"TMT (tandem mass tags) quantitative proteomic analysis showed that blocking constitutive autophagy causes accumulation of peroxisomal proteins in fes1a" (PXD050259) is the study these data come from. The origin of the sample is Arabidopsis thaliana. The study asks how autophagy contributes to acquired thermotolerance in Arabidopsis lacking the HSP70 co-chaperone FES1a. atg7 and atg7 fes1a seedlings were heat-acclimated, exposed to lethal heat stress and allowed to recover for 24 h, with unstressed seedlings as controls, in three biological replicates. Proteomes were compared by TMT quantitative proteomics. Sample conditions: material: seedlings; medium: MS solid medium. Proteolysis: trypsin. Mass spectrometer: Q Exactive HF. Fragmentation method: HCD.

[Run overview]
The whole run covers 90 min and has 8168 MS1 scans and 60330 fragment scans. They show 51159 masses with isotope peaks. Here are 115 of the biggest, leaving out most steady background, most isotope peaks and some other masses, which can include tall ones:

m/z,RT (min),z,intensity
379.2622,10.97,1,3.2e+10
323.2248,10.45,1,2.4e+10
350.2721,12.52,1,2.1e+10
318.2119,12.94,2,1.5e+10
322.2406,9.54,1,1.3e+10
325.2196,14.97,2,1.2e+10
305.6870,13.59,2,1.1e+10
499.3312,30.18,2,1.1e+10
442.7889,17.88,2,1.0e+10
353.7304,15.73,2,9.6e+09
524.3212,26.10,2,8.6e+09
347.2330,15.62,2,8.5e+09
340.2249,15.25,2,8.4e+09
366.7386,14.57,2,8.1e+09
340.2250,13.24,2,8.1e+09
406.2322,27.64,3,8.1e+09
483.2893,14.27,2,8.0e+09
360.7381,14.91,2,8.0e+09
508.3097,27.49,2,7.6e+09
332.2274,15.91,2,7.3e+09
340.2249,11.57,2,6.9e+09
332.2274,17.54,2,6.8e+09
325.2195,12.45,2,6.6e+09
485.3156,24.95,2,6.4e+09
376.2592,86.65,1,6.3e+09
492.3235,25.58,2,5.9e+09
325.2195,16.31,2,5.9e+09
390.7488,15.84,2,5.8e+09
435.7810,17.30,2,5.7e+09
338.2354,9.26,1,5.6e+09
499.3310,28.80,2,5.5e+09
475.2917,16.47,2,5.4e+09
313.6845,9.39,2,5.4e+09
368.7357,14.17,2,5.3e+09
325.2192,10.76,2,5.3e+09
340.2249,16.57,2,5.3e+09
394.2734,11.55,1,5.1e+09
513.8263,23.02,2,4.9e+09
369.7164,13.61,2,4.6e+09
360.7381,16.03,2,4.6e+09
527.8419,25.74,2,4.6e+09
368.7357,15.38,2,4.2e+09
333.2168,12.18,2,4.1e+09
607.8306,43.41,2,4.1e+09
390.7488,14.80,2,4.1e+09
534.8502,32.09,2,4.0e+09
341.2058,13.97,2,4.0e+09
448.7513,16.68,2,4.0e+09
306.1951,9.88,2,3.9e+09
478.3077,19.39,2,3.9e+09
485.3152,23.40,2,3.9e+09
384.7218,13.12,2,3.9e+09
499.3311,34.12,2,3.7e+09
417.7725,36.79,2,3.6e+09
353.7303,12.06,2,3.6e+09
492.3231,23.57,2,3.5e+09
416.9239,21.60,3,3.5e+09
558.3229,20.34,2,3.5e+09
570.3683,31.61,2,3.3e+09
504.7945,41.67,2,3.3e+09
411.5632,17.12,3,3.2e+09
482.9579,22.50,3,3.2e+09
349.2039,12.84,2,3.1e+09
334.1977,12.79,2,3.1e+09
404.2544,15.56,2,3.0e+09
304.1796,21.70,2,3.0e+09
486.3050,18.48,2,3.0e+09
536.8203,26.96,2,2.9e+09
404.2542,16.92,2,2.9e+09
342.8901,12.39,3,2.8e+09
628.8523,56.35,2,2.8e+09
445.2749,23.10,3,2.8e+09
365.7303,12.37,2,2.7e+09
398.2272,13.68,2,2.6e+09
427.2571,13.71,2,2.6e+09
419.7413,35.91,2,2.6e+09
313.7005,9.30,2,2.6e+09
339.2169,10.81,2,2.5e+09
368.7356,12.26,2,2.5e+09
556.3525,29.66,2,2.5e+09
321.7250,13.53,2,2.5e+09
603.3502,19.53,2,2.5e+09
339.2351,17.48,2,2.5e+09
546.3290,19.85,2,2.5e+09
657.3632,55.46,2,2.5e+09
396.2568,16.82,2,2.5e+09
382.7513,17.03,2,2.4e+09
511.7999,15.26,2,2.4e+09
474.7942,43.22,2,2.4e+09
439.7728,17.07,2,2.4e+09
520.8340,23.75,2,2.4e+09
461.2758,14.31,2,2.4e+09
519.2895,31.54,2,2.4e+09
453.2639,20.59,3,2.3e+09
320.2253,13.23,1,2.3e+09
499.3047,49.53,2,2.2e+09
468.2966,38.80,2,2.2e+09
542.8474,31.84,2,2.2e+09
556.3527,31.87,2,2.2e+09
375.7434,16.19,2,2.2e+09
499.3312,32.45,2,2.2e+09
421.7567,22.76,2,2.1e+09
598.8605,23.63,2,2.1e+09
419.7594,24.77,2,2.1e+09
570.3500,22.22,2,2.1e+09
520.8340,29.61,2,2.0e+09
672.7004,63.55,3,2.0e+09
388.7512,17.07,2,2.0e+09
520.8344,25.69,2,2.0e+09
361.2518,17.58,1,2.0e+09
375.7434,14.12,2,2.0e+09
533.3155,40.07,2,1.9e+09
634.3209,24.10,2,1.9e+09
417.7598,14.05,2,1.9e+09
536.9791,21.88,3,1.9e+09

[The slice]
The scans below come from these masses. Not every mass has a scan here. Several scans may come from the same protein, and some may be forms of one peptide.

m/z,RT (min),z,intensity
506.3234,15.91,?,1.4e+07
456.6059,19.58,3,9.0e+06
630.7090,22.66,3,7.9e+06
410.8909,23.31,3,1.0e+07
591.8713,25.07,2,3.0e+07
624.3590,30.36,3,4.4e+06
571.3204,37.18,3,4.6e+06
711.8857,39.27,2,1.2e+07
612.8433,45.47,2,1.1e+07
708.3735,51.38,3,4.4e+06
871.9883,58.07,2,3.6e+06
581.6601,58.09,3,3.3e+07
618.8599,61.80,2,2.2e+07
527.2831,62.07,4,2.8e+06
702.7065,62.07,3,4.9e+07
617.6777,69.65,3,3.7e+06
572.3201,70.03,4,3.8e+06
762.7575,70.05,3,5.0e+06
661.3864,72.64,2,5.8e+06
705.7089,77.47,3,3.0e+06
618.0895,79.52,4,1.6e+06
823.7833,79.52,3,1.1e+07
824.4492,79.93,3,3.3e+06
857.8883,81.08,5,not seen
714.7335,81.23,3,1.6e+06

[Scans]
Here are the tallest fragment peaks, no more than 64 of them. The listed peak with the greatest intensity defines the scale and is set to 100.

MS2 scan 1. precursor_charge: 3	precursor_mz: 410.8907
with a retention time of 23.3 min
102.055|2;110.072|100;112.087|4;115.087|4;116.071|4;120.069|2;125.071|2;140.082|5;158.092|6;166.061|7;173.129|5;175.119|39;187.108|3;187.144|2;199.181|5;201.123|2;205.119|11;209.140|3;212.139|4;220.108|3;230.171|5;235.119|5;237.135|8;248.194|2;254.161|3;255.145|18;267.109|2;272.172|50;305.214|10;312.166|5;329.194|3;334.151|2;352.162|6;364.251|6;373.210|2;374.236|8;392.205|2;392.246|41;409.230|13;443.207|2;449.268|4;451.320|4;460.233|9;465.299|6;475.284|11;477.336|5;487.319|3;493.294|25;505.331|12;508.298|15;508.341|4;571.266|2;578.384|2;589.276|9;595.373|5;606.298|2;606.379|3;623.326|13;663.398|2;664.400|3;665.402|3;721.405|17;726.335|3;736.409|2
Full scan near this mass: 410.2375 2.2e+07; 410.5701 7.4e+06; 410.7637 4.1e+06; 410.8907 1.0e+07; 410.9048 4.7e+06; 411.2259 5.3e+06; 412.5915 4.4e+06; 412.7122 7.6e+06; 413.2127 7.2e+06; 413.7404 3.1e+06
Best candidate: (tmtpro)-SLHEMGPR
How sure: 99%
Fragment assignments: 175.12 [y1], 272.17 [y2], 329.19 [y3], 460.23 [y4], 589.28 [y5], 726.34 [y6], 392.25 [b1], 505.33 [b2], 158.09 [y1-NH3], 254.16 [y2-H2O], 255.15 [y2-NH3], 312.17 [y3-NH3], 443.21 [y4-NH3], 571.27 [y5-H2O], 487.32 [b2-H2O], 364.25 [a1], 477.34 [a2], 267.11 [internal HE], 102.06 [immonium E], 110.07 [immonium H], 112.09 [immonium R-NH3], 305.21 [tag ion]
Apparently also in the isolation window: (tmtpro)-STLDVHPR, charge 3, m/z 410.24; its peaks: 409.23 [y3], 493.29 [b2], 508.30 [y4], 606.38 [b3], 623.33 [y5], 721.41 [b4], 736.41 [y6]

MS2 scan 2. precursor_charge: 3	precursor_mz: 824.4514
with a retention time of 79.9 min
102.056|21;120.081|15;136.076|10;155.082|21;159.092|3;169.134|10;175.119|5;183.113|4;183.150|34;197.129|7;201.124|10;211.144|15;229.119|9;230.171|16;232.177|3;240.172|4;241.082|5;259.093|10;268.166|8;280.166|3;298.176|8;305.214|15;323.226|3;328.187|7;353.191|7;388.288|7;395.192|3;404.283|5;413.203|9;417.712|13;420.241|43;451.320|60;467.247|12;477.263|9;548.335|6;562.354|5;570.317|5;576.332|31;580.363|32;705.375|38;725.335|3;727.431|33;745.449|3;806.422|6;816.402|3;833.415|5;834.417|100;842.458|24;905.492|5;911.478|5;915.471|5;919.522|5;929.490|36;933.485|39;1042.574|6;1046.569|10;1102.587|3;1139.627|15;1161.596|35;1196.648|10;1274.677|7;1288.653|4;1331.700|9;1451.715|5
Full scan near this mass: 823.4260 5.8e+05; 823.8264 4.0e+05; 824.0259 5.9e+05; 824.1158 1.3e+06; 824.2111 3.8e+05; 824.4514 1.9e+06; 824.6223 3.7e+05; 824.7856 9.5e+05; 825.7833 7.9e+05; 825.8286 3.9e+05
Best candidate: (tmtpro)-N(deam)GVEEVLDLGPLSDFEK(tmtpro) isolated at M+1
How sure: 90%
Fragment assignments: 451.32 [y1], 580.36 [y2], 727.43 [y3], 842.46 [y4], 929.49 [y5], 1042.57 [y6], 1139.63 [y7], 570.32 [y7++], 1196.65 [y8], 420.24 [b1], 477.26 [b2], 576.33 [b3], 705.38 [b4], 834.42 [b5], 933.49 [b6], 1046.57 [b7], 1161.60 [b8], 1274.68 [b9], 1331.70 [b10], 562.35 [y2-H2O], 911.48 [y5-H2O], 816.40 [b5-H2O], 915.47 [b6-H2O], 548.34 [a3], 806.42 [a5], 905.49 [a6], 155.08 [internal GP], 183.11 [internal LS-H2O], 183.15 [internal PL-CO], 201.12 [internal LS], 211.14 [internal PL], 229.12 [internal VE], 241.08 [internal EE-H2O], 259.09 [internal EE], 268.17 [internal LGP], 280.17 [internal PLS-H2O], 298.18 [internal PLS], 328.19 [internal VLD], 413.20 [internal PLSD], 102.06 [immonium E], 120.08 [immonium F], 305.21 [tag ion]

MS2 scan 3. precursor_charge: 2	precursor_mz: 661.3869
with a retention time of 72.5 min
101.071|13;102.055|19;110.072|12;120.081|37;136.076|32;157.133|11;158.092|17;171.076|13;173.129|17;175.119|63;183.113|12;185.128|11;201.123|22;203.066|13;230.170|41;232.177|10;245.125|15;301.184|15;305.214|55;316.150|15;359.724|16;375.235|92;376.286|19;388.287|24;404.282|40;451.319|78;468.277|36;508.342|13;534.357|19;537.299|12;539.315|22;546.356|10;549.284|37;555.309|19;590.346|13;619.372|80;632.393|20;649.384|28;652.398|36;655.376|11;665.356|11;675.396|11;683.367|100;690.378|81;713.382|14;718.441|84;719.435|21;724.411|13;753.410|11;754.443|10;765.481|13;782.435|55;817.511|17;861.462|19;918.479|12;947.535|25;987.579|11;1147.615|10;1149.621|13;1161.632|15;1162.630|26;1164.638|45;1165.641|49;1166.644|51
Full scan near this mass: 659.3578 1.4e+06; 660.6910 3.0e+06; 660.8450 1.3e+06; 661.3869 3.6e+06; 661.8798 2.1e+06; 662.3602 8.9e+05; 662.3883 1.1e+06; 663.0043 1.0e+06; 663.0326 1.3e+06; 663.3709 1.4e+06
Best candidate: (tmtpro)-VLDSLDLSR
How sure: 99%
Fragment assignments: 175.12 [y1], 375.24 [y3], 690.38 [y6], 918.48 [y8], 404.28 [b1], 632.39 [b3], 947.54 [b6], 158.09 [y1-NH3], 245.13 [y2-NH3], 376.29 [a1], 316.15 [internal LDS], 305.21 [tag ion]

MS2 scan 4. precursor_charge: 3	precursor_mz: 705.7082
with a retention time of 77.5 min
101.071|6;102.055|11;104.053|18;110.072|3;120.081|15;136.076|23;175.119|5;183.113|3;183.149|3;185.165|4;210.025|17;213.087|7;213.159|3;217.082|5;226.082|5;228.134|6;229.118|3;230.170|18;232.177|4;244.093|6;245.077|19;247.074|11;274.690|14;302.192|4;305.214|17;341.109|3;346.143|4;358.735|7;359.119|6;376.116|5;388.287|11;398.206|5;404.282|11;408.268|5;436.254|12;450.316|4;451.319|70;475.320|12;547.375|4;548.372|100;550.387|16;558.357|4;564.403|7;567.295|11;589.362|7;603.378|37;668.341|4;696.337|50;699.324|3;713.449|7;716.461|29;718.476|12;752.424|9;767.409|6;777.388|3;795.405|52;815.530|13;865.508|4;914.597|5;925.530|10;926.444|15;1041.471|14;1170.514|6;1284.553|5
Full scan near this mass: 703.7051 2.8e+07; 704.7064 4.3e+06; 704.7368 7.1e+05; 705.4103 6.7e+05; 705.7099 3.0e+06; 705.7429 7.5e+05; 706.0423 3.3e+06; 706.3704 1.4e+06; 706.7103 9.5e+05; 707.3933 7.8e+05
Best candidate: (tmtpro)-MMEVMDENLGLPK(tmtpro)
How sure: 99%
Fragment assignments: 451.32 [y1], 548.37 [y2], 274.69 [y2++], 718.48 [y4], 436.25 [b1], 567.30 [b2], 696.34 [b3], 795.41 [b4], 926.44 [b5], 1041.47 [b6], 1170.51 [b7], 1284.55 [b8], 777.39 [b4-H2O], 668.34 [a3], 767.41 [a4], 217.08 [internal DE-CO], 226.08 [internal EN-H2O], 228.13 [internal NL], 229.12 [internal EV], 244.09 [internal EN], 245.08 [internal DE], 247.07 [internal MD], 341.11 [internal DEN-H2O], 346.14 [internal VMD], 359.12 [internal DEN], 376.12 [internal MDE], 102.06 [immonium E], 104.05 [immonium M], 305.21 [tag ion]

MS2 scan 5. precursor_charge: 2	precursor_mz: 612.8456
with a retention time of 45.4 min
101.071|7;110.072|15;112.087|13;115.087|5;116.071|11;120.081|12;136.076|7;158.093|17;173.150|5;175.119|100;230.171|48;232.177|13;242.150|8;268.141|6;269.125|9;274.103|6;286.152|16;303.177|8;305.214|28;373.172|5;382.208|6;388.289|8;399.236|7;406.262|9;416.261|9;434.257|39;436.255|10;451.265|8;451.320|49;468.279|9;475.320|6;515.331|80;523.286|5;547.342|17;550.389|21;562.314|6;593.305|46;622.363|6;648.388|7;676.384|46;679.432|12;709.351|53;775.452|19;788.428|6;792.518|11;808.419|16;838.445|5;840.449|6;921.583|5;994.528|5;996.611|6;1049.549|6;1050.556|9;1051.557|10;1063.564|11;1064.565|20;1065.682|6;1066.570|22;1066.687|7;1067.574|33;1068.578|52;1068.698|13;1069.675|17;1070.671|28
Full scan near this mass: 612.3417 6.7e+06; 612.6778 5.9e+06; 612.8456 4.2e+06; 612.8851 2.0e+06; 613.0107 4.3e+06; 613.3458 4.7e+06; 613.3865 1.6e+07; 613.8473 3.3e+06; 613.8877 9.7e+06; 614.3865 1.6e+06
Best candidate: (tmtpro)-MSADVLQR isolated at M+1
How sure: 99%
Fragment assignments: 175.12 [y1], 303.18 [y2], 416.26 [y3], 515.33 [y4], 788.43 [y7], 436.26 [b1], 523.29 [b2], 709.35 [b4], 808.42 [b5], 158.09 [y1-NH3], 286.15 [y2-NH3], 399.24 [y3-NH3], 274.10 [internal SAD], 373.17 [internal SADV], 101.07 [immonium Q], 112.09 [immonium R-NH3], 305.21 [tag ion]

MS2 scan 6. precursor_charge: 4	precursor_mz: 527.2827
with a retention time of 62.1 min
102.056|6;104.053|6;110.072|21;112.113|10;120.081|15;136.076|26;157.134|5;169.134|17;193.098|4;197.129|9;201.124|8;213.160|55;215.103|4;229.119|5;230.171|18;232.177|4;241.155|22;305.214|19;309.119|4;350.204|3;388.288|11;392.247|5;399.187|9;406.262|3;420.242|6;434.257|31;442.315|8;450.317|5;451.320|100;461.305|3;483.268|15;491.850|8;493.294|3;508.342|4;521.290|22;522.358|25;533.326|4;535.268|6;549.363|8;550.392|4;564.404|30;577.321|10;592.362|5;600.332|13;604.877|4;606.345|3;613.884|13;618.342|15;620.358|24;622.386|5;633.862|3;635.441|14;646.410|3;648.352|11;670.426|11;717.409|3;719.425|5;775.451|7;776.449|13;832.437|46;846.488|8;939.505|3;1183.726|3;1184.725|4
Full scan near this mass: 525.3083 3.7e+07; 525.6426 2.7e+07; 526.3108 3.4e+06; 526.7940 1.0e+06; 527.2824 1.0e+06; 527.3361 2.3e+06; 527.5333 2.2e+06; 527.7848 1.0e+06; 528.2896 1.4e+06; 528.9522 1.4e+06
Best candidate: (tmtpro)-SEVVGYMGDDNLAK(tmtpro)
How sure: 99%
Fragment assignments: 451.32 [y1], 522.36 [y2], 635.44 [y3], 392.25 [b1], 521.29 [b2], 620.36 [b3], 719.43 [b4], 776.45 [b5], 939.51 [b6], 493.29 [a2], 592.36 [a3], 102.06 [immonium E], 104.05 [immonium M], 136.08 [immonium Y], 305.21 [tag ion]

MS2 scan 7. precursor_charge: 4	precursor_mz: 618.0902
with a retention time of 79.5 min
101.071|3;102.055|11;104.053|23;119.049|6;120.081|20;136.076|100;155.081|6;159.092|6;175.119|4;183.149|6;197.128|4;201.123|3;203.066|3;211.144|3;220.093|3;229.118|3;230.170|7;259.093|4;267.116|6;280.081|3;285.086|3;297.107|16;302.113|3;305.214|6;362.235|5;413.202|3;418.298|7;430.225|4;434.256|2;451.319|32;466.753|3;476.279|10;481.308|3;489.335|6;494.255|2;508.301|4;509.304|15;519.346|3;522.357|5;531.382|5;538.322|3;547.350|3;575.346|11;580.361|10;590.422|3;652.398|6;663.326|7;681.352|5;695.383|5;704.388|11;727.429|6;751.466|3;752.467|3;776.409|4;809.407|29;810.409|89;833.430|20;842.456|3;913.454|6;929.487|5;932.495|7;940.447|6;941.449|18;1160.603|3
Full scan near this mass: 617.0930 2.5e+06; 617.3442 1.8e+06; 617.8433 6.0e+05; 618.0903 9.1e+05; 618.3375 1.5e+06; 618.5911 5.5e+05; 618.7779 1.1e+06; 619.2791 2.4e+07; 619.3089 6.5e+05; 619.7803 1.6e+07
Best candidate: (tmtpro)-NGVEEVLDLGPLSDFEK(tmtpro)
How sure: 99%
Fragment assignments: 451.32 [y1], 580.36 [y2], 727.43 [y3], 842.46 [y4], 929.49 [y5], 476.28 [b2], 575.35 [b3], 704.39 [b4], 833.43 [b5], 932.50 [b6], 1160.60 [b8], 547.35 [a3], 413.20 [internal PLSD], 102.06 [immonium E], 120.08 [immonium F], 305.21 [tag ion]

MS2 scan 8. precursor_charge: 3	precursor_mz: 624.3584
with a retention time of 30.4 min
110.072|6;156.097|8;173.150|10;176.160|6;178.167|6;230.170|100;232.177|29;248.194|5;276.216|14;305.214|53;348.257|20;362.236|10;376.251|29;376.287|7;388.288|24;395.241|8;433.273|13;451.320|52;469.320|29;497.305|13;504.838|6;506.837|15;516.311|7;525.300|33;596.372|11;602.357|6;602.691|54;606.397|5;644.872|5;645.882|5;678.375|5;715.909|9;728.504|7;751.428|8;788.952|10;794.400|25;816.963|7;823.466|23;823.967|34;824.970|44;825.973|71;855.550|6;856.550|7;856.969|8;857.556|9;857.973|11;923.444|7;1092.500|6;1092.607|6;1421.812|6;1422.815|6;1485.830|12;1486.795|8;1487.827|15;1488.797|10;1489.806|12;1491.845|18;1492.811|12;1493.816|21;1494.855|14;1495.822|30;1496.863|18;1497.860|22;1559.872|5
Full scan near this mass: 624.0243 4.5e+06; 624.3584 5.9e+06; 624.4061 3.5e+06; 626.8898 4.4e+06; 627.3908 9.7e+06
Best candidate: (tmtpro)-AGM(ox)YDEK(tmtpro)K(tmtpro) isolated at M+1
How sure: 70%
Fragment assignments: 451.32 [y1], 506.84 [y3++], 645.88 [y5++], 376.25 [b1], 433.27 [b2], 516.31 [b3-CH4SO], 794.40 [b5-CH4SO], 923.44 [b6-CH4SO], 348.26 [a1], 602.69 [precursor-CH4SO+++], 305.21 [tag ion]

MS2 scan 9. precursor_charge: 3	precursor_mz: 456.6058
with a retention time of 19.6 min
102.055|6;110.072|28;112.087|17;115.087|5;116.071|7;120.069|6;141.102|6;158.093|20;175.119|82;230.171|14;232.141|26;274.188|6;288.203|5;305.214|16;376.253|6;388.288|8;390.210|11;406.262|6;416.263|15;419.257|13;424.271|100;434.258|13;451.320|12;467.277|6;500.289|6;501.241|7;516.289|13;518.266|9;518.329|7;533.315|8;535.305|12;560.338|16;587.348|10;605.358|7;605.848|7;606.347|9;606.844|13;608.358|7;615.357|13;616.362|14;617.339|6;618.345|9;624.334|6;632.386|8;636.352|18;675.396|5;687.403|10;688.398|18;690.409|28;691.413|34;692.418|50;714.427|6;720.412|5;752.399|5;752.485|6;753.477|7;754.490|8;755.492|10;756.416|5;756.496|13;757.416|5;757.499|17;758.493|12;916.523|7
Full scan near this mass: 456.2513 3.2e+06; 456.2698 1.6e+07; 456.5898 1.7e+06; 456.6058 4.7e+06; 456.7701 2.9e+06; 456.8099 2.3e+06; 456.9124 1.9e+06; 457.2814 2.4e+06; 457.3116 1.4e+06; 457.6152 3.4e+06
Best candidate: (tmtpro)-ETTVVTTRR isolated at M+1
How sure: 99%
Fragment assignments: 175.12 [y1], 533.32 [y4], 632.39 [y5], 467.28 [y8++], 434.26 [b1], 535.31 [b2], 636.35 [b3], 158.09 [y1-NH3], 516.29 [y4-NH3], 615.36 [y5-NH3], 714.43 [y6-NH3], 916.52 [y8-NH3], 618.35 [b3-H2O], 406.26 [a1], 608.36 [a3], 102.06 [immonium E], 112.09 [immonium R-NH3], 305.21 [tag ion], 616.36 [y5-NH3 isotope]

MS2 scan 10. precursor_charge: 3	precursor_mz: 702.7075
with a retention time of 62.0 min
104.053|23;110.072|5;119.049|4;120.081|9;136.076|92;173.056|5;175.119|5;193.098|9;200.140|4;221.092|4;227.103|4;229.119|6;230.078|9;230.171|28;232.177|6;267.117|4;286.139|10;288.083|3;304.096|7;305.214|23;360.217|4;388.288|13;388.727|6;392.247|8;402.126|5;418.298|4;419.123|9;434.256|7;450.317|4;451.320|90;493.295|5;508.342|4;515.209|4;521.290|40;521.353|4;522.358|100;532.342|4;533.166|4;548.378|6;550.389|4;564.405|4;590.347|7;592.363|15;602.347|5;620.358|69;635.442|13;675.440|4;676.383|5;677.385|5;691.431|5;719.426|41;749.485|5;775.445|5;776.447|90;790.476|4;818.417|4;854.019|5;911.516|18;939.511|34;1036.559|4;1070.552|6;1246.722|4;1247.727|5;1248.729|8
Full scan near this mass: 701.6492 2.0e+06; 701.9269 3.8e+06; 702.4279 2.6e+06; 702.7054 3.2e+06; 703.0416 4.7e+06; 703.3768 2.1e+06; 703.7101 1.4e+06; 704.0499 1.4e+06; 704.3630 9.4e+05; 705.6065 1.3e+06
Same neutral mass as scan 6, in a different charge state and at about the same time. The peaks in common include that scan's b2, b3, b4, b5, b6, y1, y2 and y3.
Best candidate: (tmtpro)-SEVVGYMGDDNLAK(tmtpro)
How sure: 99%
Fragment assignments: 451.32 [y1], 522.36 [y2], 635.44 [y3], 749.49 [y4], 1036.56 [y7], 392.25 [b1], 521.29 [b2], 620.36 [b3], 719.43 [b4], 776.45 [b5], 939.51 [b6], 1070.55 [b7], 602.35 [b3-H2O], 493.30 [a2], 592.36 [a3], 691.43 [a4], 911.52 [a6], 173.06 [internal GD], 193.10 [internal GY-CO], 221.09 [internal GY], 229.12 [internal EV], 230.08 [internal DN], 288.08 [internal GDD], 304.10 [internal MGD], 402.13 [internal GDDN], 419.12 [internal MGDD], 104.05 [immonium M], 136.08 [immonium Y], 305.21 [tag ion]

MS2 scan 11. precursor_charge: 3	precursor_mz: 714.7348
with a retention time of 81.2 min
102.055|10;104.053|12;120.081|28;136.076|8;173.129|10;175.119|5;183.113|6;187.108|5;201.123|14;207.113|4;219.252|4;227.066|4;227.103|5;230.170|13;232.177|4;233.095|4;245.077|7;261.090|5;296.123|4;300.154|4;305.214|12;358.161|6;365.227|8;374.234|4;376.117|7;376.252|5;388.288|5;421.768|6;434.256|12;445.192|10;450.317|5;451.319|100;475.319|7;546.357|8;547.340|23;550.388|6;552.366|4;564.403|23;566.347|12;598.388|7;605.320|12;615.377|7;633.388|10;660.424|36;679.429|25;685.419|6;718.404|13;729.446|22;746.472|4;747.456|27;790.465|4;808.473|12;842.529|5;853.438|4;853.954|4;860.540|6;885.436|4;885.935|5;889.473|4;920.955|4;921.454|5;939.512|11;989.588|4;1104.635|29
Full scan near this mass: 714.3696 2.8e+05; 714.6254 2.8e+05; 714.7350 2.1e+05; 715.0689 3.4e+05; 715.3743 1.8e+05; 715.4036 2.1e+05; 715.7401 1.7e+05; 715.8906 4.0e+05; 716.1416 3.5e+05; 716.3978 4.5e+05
Best candidate: (tmtpro)-ELISLEDVMEDLK(tmtpro)
How sure: 99%
Fragment assignments: 451.32 [y1], 564.40 [y2], 679.43 [y3], 808.47 [y4], 939.51 [y5], 434.26 [b1], 547.34 [b2], 660.42 [b3], 747.46 [b4], 860.54 [b5], 989.59 [b6], 790.47 [y4-H2O], 729.45 [b4-H2O], 842.53 [b5-H2O], 173.13 [internal IS-CO], 183.11 [internal IS-H2O], 201.12 [internal IS], 227.07 [internal ED-H2O], 233.10 [internal ME-CO], 245.08 [internal ED], 261.09 [internal ME], 358.16 [internal LED], 376.12 [internal MED], 445.19 [internal SLED], 102.06 [immonium E], 104.05 [immonium M], 305.21 [tag ion]

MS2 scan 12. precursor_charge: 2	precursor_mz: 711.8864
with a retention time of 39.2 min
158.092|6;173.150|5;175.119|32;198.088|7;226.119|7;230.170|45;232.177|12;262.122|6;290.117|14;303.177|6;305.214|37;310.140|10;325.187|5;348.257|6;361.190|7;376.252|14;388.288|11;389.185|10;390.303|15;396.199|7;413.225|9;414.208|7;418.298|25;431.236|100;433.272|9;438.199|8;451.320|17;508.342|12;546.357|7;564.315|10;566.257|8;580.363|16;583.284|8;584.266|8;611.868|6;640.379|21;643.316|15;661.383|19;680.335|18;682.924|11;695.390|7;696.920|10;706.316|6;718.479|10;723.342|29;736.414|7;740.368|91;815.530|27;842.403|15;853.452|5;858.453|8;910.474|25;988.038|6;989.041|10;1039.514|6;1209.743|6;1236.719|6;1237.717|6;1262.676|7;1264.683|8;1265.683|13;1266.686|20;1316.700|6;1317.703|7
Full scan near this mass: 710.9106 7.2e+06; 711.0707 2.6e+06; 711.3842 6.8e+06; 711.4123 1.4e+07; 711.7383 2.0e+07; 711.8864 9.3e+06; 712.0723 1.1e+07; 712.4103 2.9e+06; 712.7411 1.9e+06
Best candidate: (tmtpro)-AGMYDEK(tmtpro) isolated at M+1
How sure: 85%
Fragment assignments: 451.32 [y1], 580.36 [y2], 695.39 [y3], 858.45 [y4], 376.25 [b1], 433.27 [b2], 564.32 [b3], 842.40 [b5], 348.26 [a1], 305.21 [tag ion]

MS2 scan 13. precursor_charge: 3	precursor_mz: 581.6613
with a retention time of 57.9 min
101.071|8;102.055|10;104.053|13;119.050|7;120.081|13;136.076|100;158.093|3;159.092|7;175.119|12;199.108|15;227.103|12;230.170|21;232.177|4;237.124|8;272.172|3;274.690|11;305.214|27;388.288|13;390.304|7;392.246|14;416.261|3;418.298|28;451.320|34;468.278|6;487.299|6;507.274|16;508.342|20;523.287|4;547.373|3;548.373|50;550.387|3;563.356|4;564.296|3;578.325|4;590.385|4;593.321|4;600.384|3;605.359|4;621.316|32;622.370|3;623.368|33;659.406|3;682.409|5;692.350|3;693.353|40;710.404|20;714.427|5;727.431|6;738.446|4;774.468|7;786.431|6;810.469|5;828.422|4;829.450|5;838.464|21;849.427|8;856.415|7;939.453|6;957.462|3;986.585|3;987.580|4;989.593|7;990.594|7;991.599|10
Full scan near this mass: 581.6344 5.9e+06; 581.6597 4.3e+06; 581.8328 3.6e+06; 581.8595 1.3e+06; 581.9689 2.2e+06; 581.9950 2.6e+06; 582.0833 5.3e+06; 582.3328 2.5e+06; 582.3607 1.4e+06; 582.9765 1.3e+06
Best candidate: (tmtpro)-LYEQMPEPK(tmtpro)
How sure: 98%
Fragment assignments: 451.32 [y1], 548.37 [y2], 274.69 [y2++], 774.47 [y4], 418.30 [b1], 710.40 [b3], 838.46 [b4], 659.41 [y3-H2O], 563.36 [b2-H2O], 390.30 [a1], 682.41 [a3], 810.47 [a4], 101.07 [immonium Q], 102.06 [immonium E], 104.05 [immonium M], 136.08 [immonium Y], 305.21 [tag ion]
Apparently also in the isolation window: (tmtpro)-SDNIDLTK(tmtpro)DNLALQR, charge 4, m/z 581.83; its peaks: 175.12 [y1], 416.26 [y3], 487.30 [y4], 507.27 [b2], 600.38 [y5], 621.32 [b3], 714.43 [y6], 829.45 [y7], 849.43 [b5]

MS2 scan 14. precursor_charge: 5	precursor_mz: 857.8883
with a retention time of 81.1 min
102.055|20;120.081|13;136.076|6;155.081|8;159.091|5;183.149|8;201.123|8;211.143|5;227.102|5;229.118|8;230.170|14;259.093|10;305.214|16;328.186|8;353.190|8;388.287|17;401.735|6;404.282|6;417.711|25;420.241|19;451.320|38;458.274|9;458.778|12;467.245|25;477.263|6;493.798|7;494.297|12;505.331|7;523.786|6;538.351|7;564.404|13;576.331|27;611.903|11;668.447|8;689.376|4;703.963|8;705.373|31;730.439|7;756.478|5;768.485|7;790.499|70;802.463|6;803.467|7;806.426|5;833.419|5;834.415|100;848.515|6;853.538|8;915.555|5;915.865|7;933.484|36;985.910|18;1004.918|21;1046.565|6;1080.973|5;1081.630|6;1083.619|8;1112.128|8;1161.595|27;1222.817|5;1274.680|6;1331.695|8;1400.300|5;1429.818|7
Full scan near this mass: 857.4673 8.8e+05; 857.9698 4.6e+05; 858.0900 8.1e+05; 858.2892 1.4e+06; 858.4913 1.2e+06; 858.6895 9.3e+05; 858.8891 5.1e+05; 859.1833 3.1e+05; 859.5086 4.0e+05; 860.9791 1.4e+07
Best candidate: (tmtpro)-NGVEEVLDLGPLSDFEK(tmtpro)EGLEALK(tmtpro)PELK(tmtpro)
How sure: 99%
Fragment assignments: 451.32 [y1], 564.40 [y2], 790.50 [y4], 611.90 [y5++], 668.45 [y6++], 703.96 [y7++], 768.49 [y8++], 853.54 [y10++], 756.48 [y12+++], 848.52 [y14+++], 915.87 [y16+++], 985.91 [y18+++], 1004.92 [y19+++], 328.19 [internal VLD], 102.06 [immonium E], 120.08 [immonium F], 305.21 [tag ion]

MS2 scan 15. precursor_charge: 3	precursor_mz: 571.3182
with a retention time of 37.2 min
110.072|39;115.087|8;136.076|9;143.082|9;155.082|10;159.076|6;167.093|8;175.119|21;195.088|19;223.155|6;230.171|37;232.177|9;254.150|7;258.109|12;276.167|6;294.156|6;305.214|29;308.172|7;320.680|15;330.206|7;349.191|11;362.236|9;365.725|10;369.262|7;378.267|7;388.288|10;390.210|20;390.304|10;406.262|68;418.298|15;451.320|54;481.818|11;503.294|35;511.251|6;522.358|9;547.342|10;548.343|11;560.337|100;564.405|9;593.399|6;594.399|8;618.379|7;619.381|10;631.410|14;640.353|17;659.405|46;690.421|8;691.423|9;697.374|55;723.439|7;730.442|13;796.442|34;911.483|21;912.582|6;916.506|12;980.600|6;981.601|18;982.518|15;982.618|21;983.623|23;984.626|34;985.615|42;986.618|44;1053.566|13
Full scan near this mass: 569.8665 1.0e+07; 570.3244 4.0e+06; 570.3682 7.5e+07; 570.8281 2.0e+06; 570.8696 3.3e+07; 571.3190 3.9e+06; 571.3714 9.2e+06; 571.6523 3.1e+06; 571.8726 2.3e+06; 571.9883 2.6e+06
Best candidate: (tmtpro)-TPGVAADVGHINTR
How sure: 99%
Fragment assignments: 175.12 [y1], 276.17 [y2], 390.21 [y3], 503.29 [y4], 640.35 [y5], 320.68 [y5++], 697.37 [y6], 349.19 [y6++], 796.44 [y7], 406.26 [b1], 560.34 [b3], 659.41 [b4], 730.44 [b5], 916.51 [b7], 378.27 [a1], 631.41 [a4], 115.09 [internal AA-CO], 143.08 [internal AA], 155.08 [internal PG], 167.09 [internal GH-CO], 195.09 [internal GH], 254.15 [internal PGV], 258.11 [internal AAD], 294.16 [internal VGH], 308.17 [internal GHI], 511.25 [internal PGVAAD], 110.07 [immonium H], 305.21 [tag ion]

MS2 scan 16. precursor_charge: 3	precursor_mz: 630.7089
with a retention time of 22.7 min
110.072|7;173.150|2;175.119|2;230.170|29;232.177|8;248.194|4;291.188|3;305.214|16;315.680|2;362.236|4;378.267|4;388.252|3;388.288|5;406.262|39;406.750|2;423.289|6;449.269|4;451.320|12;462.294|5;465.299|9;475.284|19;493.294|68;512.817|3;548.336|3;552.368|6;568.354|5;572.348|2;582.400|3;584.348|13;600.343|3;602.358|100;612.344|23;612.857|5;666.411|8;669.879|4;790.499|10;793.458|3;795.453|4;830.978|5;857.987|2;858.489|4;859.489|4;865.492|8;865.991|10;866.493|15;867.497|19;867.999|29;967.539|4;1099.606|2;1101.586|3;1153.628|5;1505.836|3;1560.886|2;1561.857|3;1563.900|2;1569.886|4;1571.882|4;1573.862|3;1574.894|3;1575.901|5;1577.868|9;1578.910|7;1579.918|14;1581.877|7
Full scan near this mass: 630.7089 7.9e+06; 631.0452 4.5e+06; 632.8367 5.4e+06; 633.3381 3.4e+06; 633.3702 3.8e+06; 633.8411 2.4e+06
Best candidate: (tmtpro)-K(tmtpro)GETAENTK(tmtpro)
How sure: 90%
Fragment assignments: 451.32 [y1], 552.37 [y2], 666.41 [y3], 795.45 [y4], 866.49 [y5], 967.54 [y6], 462.29 [b3++], 512.82 [b4++], 548.34 [b5++], 612.86 [b6++], 669.88 [b7++], 305.21 [tag ion]

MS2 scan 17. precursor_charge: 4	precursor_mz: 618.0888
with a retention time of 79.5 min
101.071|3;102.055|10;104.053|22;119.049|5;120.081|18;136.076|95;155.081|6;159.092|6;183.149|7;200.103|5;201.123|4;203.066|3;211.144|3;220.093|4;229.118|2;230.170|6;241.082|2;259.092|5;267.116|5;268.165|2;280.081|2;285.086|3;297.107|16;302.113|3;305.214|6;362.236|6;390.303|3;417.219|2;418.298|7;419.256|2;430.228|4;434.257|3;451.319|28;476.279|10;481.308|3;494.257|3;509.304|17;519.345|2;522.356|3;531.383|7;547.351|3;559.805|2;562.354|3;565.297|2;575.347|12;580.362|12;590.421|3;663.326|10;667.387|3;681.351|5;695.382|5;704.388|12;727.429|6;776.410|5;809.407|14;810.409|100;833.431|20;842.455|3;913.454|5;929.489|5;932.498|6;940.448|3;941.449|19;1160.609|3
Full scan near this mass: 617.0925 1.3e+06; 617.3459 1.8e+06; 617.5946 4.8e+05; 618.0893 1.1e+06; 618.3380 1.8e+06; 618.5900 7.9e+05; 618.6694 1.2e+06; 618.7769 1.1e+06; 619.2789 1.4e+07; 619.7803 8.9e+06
The same precursor as scan 7 and at about the same time. Recurring here: scan 7's b5, b6, b8, y1, y2, y3, y4 and y5.
Best candidate: (tmtpro)-NGVEEVLDLGPLSDFEK(tmtpro)
How sure: 99%
Fragment assignments: 451.32 [y1], 580.36 [y2], 727.43 [y3], 842.46 [y4], 929.49 [y5], 419.26 [b1], 476.28 [b2], 575.35 [b3], 704.39 [b4], 833.43 [b5], 932.50 [b6], 1160.61 [b8], 562.35 [y2-H2O], 547.35 [a3], 268.17 [internal LGP], 102.06 [immonium E], 120.08 [immonium F], 305.21 [tag ion]

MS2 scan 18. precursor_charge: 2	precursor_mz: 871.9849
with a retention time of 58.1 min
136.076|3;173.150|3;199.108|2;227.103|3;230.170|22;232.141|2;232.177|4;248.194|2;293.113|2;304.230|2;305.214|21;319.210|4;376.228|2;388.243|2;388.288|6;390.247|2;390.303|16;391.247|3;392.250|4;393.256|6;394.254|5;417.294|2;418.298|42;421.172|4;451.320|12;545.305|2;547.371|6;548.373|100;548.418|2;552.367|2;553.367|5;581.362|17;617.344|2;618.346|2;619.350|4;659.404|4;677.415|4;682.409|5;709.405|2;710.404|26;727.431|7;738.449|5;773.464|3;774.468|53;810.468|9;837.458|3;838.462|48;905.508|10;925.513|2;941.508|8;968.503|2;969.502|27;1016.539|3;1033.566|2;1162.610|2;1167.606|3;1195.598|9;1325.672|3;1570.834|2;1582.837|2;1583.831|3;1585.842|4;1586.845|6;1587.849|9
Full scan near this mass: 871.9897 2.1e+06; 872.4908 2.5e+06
The same neutral mass as scan 13, in a different charge state and at about the same time. The peaks in common include that scan's b1, b3, b4, y1, y2 and y4.
Best candidate: (tmtpro)-LYEQMPEPK(tmtpro)
How sure: 99%
Fragment assignments: 451.32 [y1], 548.37 [y2], 677.42 [y3], 774.47 [y4], 905.51 [y5], 1033.57 [y6], 1162.61 [y7], 1325.67 [y8], 418.30 [b1], 581.36 [b2], 710.40 [b3], 838.46 [b4], 969.50 [b5], 1195.60 [b7], 659.40 [y3-H2O], 1016.54 [y6-NH3], 390.30 [a1], 553.37 [a2], 682.41 [a3], 810.47 [a4], 941.51 [a5], 1167.61 [a7], 199.11 [internal PE-CO], 227.10 [internal PE], 293.11 [internal YE], 421.17 [internal YEQ], 136.08 [immonium Y], 305.21 [tag ion]

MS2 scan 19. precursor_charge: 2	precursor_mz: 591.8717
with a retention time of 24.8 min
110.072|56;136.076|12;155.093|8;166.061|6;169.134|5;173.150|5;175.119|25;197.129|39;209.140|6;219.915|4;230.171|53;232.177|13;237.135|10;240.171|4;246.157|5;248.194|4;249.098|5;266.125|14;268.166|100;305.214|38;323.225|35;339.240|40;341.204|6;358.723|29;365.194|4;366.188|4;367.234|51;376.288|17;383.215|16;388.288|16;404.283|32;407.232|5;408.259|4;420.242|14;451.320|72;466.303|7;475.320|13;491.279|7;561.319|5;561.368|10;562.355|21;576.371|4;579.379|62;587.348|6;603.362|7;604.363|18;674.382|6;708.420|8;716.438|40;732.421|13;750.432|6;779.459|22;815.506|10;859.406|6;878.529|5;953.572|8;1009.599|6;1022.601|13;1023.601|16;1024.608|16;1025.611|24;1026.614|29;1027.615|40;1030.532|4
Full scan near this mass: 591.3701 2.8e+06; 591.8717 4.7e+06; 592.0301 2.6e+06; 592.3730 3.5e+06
Best candidate: unidentified

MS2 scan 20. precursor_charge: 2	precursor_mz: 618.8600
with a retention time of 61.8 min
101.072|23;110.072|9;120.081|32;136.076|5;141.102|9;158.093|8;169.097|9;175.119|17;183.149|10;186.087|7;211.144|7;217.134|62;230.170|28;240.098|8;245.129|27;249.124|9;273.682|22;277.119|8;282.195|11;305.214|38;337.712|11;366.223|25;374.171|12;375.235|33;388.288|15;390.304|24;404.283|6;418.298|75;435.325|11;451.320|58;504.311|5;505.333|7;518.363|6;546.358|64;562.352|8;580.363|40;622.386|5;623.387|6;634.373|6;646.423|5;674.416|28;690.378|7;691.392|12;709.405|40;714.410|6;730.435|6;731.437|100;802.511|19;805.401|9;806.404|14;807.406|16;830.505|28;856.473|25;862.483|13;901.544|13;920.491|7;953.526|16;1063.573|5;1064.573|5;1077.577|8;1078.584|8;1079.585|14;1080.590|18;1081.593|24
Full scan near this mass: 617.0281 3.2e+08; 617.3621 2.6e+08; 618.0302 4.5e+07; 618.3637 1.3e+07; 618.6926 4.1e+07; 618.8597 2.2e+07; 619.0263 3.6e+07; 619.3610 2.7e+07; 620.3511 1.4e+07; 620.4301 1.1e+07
Best candidate: (tmtpro)-LESLDLSR
How sure: 95%
Fragment assignments: 175.12 [y1], 375.24 [y3], 690.38 [y6], 418.30 [b1], 634.37 [b3], 862.48 [b5], 158.09 [y1-NH3], 390.30 [a1], 305.21 [tag ion]
Apparently also in the isolation window: (tmtpro)-LQQGVAPFEEK(tmtpro), charge 3, m/z 618.69; its peaks: 451.32 [y1], 546.36 [b2], 580.36 [y2], 674.42 [b3], 709.41 [y3], 731.44 [b4], 830.51 [b5], 856.47 [y4], 901.54 [b6], 953.53 [y5]

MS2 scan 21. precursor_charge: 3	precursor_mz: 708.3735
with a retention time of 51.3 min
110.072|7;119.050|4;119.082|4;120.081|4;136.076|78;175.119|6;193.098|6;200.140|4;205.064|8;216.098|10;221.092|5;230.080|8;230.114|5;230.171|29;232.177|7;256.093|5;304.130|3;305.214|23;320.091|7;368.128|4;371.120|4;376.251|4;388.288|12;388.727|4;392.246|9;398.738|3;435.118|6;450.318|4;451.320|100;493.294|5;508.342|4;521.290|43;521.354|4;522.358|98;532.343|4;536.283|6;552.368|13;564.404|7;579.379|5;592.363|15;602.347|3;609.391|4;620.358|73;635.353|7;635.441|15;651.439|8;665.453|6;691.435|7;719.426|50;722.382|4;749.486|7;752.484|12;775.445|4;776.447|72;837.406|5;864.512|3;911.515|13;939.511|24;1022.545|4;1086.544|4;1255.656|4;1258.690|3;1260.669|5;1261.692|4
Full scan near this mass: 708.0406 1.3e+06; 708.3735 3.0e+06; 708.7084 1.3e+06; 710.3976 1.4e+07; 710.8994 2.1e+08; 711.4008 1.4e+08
Best candidate: (tmtpro)-SEVVGYM(ox)GDDNLAK(tmtpro) isolated at M+1
How sure: 99%
Fragment assignments: 451.32 [y1], 522.36 [y2], 635.44 [y3], 749.49 [y4], 864.51 [y5], 392.25 [b1], 521.29 [b2], 620.36 [b3], 719.43 [b4], 776.45 [b5], 939.51 [b6], 1086.54 [b7], 602.35 [b3-H2O], 1022.55 [b7-CH4SO], 493.29 [a2], 592.36 [a3], 691.44 [a4], 911.52 [a6], 193.10 [internal GY-CO], 205.06 [internal M(ox)G], 221.09 [internal GY], 320.09 [internal M(ox)GD], 368.13 [internal GYM(ox)], 435.12 [internal M(ox)GDD], 136.08 [immonium Y], 305.21 [tag ion]

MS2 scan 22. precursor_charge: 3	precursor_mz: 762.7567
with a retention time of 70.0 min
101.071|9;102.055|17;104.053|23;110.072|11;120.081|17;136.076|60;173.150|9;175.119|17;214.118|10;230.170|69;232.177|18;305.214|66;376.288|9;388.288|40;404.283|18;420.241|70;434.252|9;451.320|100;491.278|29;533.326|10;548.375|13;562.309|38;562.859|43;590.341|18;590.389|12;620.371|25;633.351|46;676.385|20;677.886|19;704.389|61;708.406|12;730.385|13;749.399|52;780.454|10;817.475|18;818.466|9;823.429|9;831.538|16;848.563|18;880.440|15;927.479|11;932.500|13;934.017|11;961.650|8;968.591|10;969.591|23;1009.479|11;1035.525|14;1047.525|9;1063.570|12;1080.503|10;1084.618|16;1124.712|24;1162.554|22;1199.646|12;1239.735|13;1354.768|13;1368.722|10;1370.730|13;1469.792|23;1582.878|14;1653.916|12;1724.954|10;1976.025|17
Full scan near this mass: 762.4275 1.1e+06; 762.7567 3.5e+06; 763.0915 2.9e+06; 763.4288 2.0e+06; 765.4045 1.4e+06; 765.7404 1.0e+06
Best candidate: (tmtpro)-DAAAAIDDDYLGAIRK(tmtpro)
How sure: 99%
Fragment assignments: 451.32 [y1], 848.56 [y5], 961.65 [y6], 1124.71 [y7], 562.86 [y7++], 1239.74 [y8], 620.37 [y8++], 1354.77 [y9], 677.89 [y9++], 1469.79 [y10], 1582.88 [y11], 1653.92 [y12], 1724.95 [y13], 934.02 [y15++], 420.24 [b1], 491.28 [b2], 562.31 [b3], 633.35 [b4], 704.39 [b5], 817.48 [b6], 932.50 [b7], 1047.53 [b8], 1162.55 [b9], 590.39 [y2-NH3], 831.54 [y5-NH3], 214.12 [internal AAA], 136.08 [immonium Y], 305.21 [tag ion]

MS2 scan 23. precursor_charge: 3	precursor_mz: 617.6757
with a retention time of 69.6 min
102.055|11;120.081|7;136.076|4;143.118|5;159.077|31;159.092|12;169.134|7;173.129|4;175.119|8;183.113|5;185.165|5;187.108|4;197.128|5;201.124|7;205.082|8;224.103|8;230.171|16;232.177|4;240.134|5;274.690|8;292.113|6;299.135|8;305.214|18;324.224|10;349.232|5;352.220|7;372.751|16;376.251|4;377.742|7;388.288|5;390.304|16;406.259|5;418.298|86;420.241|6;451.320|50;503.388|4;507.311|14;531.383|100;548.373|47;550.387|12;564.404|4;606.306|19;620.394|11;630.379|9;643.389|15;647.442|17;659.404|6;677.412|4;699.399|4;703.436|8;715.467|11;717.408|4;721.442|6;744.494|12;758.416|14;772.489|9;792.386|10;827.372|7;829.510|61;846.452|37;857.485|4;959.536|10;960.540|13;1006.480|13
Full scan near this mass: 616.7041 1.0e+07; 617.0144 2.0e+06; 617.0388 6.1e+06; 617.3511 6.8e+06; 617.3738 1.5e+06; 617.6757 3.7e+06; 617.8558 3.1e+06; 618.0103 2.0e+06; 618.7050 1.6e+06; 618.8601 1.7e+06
Best candidate: (tmtpro)-TTLTASDVDGALNLR
How sure: 90%
Fragment assignments: 175.12 [y1], 643.39 [y6], 758.42 [y7], 857.49 [y8], 406.26 [b1], 507.31 [b2], 620.39 [b3], 721.44 [b4], 420.24 [y8-H2O++], 703.44 [b4-H2O], 305.21 [tag ion]
Apparently also in the isolation window: (tmtpro)-DGEWVDVPPVK(tmtpro), charge 3, m/z 617.01; its peaks: 451.32 [y1], 550.39 [y2], 606.31 [b3], 647.44 [y3], 744.49 [y4], 792.39 [b4], 1006.48 [b6]

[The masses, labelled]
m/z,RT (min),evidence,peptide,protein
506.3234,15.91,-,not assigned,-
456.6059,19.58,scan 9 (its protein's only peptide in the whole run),(tmtpro)-ETTVVTTRR isolated at M+1,MDF20.5 (rests on one peptide)
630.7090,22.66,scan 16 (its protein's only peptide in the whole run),(tmtpro)-K(tmtpro)GETAENTK(tmtpro),P4H9 (rests on one peptide)
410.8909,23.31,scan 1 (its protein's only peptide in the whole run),(tmtpro)-SLHEMGPR,TH1 (rests on one peptide)
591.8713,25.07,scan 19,not assigned,-
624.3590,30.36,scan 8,(tmtpro)-AGM(ox)YDEK(tmtpro)K(tmtpro) isolated at M+1 (uncertain),"At1g53240, if the peptide is right"
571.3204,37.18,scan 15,(tmtpro)-TPGVAADVGHINTR,At1g53240 (or a close relative)
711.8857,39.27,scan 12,(tmtpro)-AGMYDEK(tmtpro) isolated at M+1,At1g53240
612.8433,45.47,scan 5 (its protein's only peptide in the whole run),(tmtpro)-MSADVLQR isolated at M+1,MDF20.5 (rests on one peptide)
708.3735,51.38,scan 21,(tmtpro)-SEVVGYM(ox)GDDNLAK(tmtpro) isolated at M+1,At1g53240
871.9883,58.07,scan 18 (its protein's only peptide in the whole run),(tmtpro)-LYEQMPEPK(tmtpro),ndhK (rests on one peptide)
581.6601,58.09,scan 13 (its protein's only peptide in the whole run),(tmtpro)-LYEQMPEPK(tmtpro),ndhK (rests on one peptide)
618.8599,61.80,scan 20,(tmtpro)-LESLDLSR,Leucine-rich repeat (LRR) family protein (Q9FW48) (or a close relative)
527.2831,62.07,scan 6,(tmtpro)-SEVVGYMGDDNLAK(tmtpro),At1g53240
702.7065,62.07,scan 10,(tmtpro)-SEVVGYMGDDNLAK(tmtpro),At1g53240
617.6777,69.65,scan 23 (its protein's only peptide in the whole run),(tmtpro)-TTLTASDVDGALNLR,TAF6 (rests on one peptide)
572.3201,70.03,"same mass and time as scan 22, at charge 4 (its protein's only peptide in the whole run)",(tmtpro)-DAAAAIDDDYLGAIRK(tmtpro),MDF20.5 (rests on one peptide)
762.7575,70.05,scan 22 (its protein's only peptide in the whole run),(tmtpro)-DAAAAIDDDYLGAIRK(tmtpro),MDF20.5 (rests on one peptide)
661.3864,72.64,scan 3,(tmtpro)-VLDSLDLSR,Leucine-rich repeat (LRR) family protein (Q9FW48)
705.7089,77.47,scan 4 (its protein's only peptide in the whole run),(tmtpro)-MMEVMDENLGLPK(tmtpro),At1g77330 (rests on one peptide)
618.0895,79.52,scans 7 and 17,(tmtpro)-NGVEEVLDLGPLSDFEK(tmtpro),At1g53240 (or a close relative)
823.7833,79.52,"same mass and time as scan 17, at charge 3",(tmtpro)-NGVEEVLDLGPLSDFEK(tmtpro),At1g53240 (or a close relative)
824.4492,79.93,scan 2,(tmtpro)-N(deam)GVEEVLDLGPLSDFEK(tmtpro) isolated at M+1,At1g53240 (or a close relative)
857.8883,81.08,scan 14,(tmtpro)-NGVEEVLDLGPLSDFEK(tmtpro)EGLEALK(tmtpro)PELK(tmtpro),At1g53240
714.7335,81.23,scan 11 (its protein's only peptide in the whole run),(tmtpro)-ELISLEDVMEDLK(tmtpro),GPN-loop GTPase 3 (A0A5S9XS00) (rests on one peptide)

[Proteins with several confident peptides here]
- Scans 2, 6, 7, 10, 12, 14, 15, 17 and 21: 5 peptides of Malate dehydrogenase 1, mitochondrial (At1g53240, Q9ZP06). These scans cover residues 66-93, 163-169 and 302-329 of its 341 residues. 2 of the peptides could also come from a close relative. Scan 8 may belong here too.
- Scans 3 and 20: 2 peptides of Leucine-rich repeat (LRR) family protein (At1g33600, Q9FW48). These scans cover residues 272-280 and 417-424 of its 478 residues. 1 of the peptides could also come from a close relative.
- Scans 5, 9 and 22: 3 peptides of Isopentenyl-diphosphate delta-isomerase (MDF20.5, Q9FM77). These scans cover residues 58-81 and 164-172 of its 329 residues.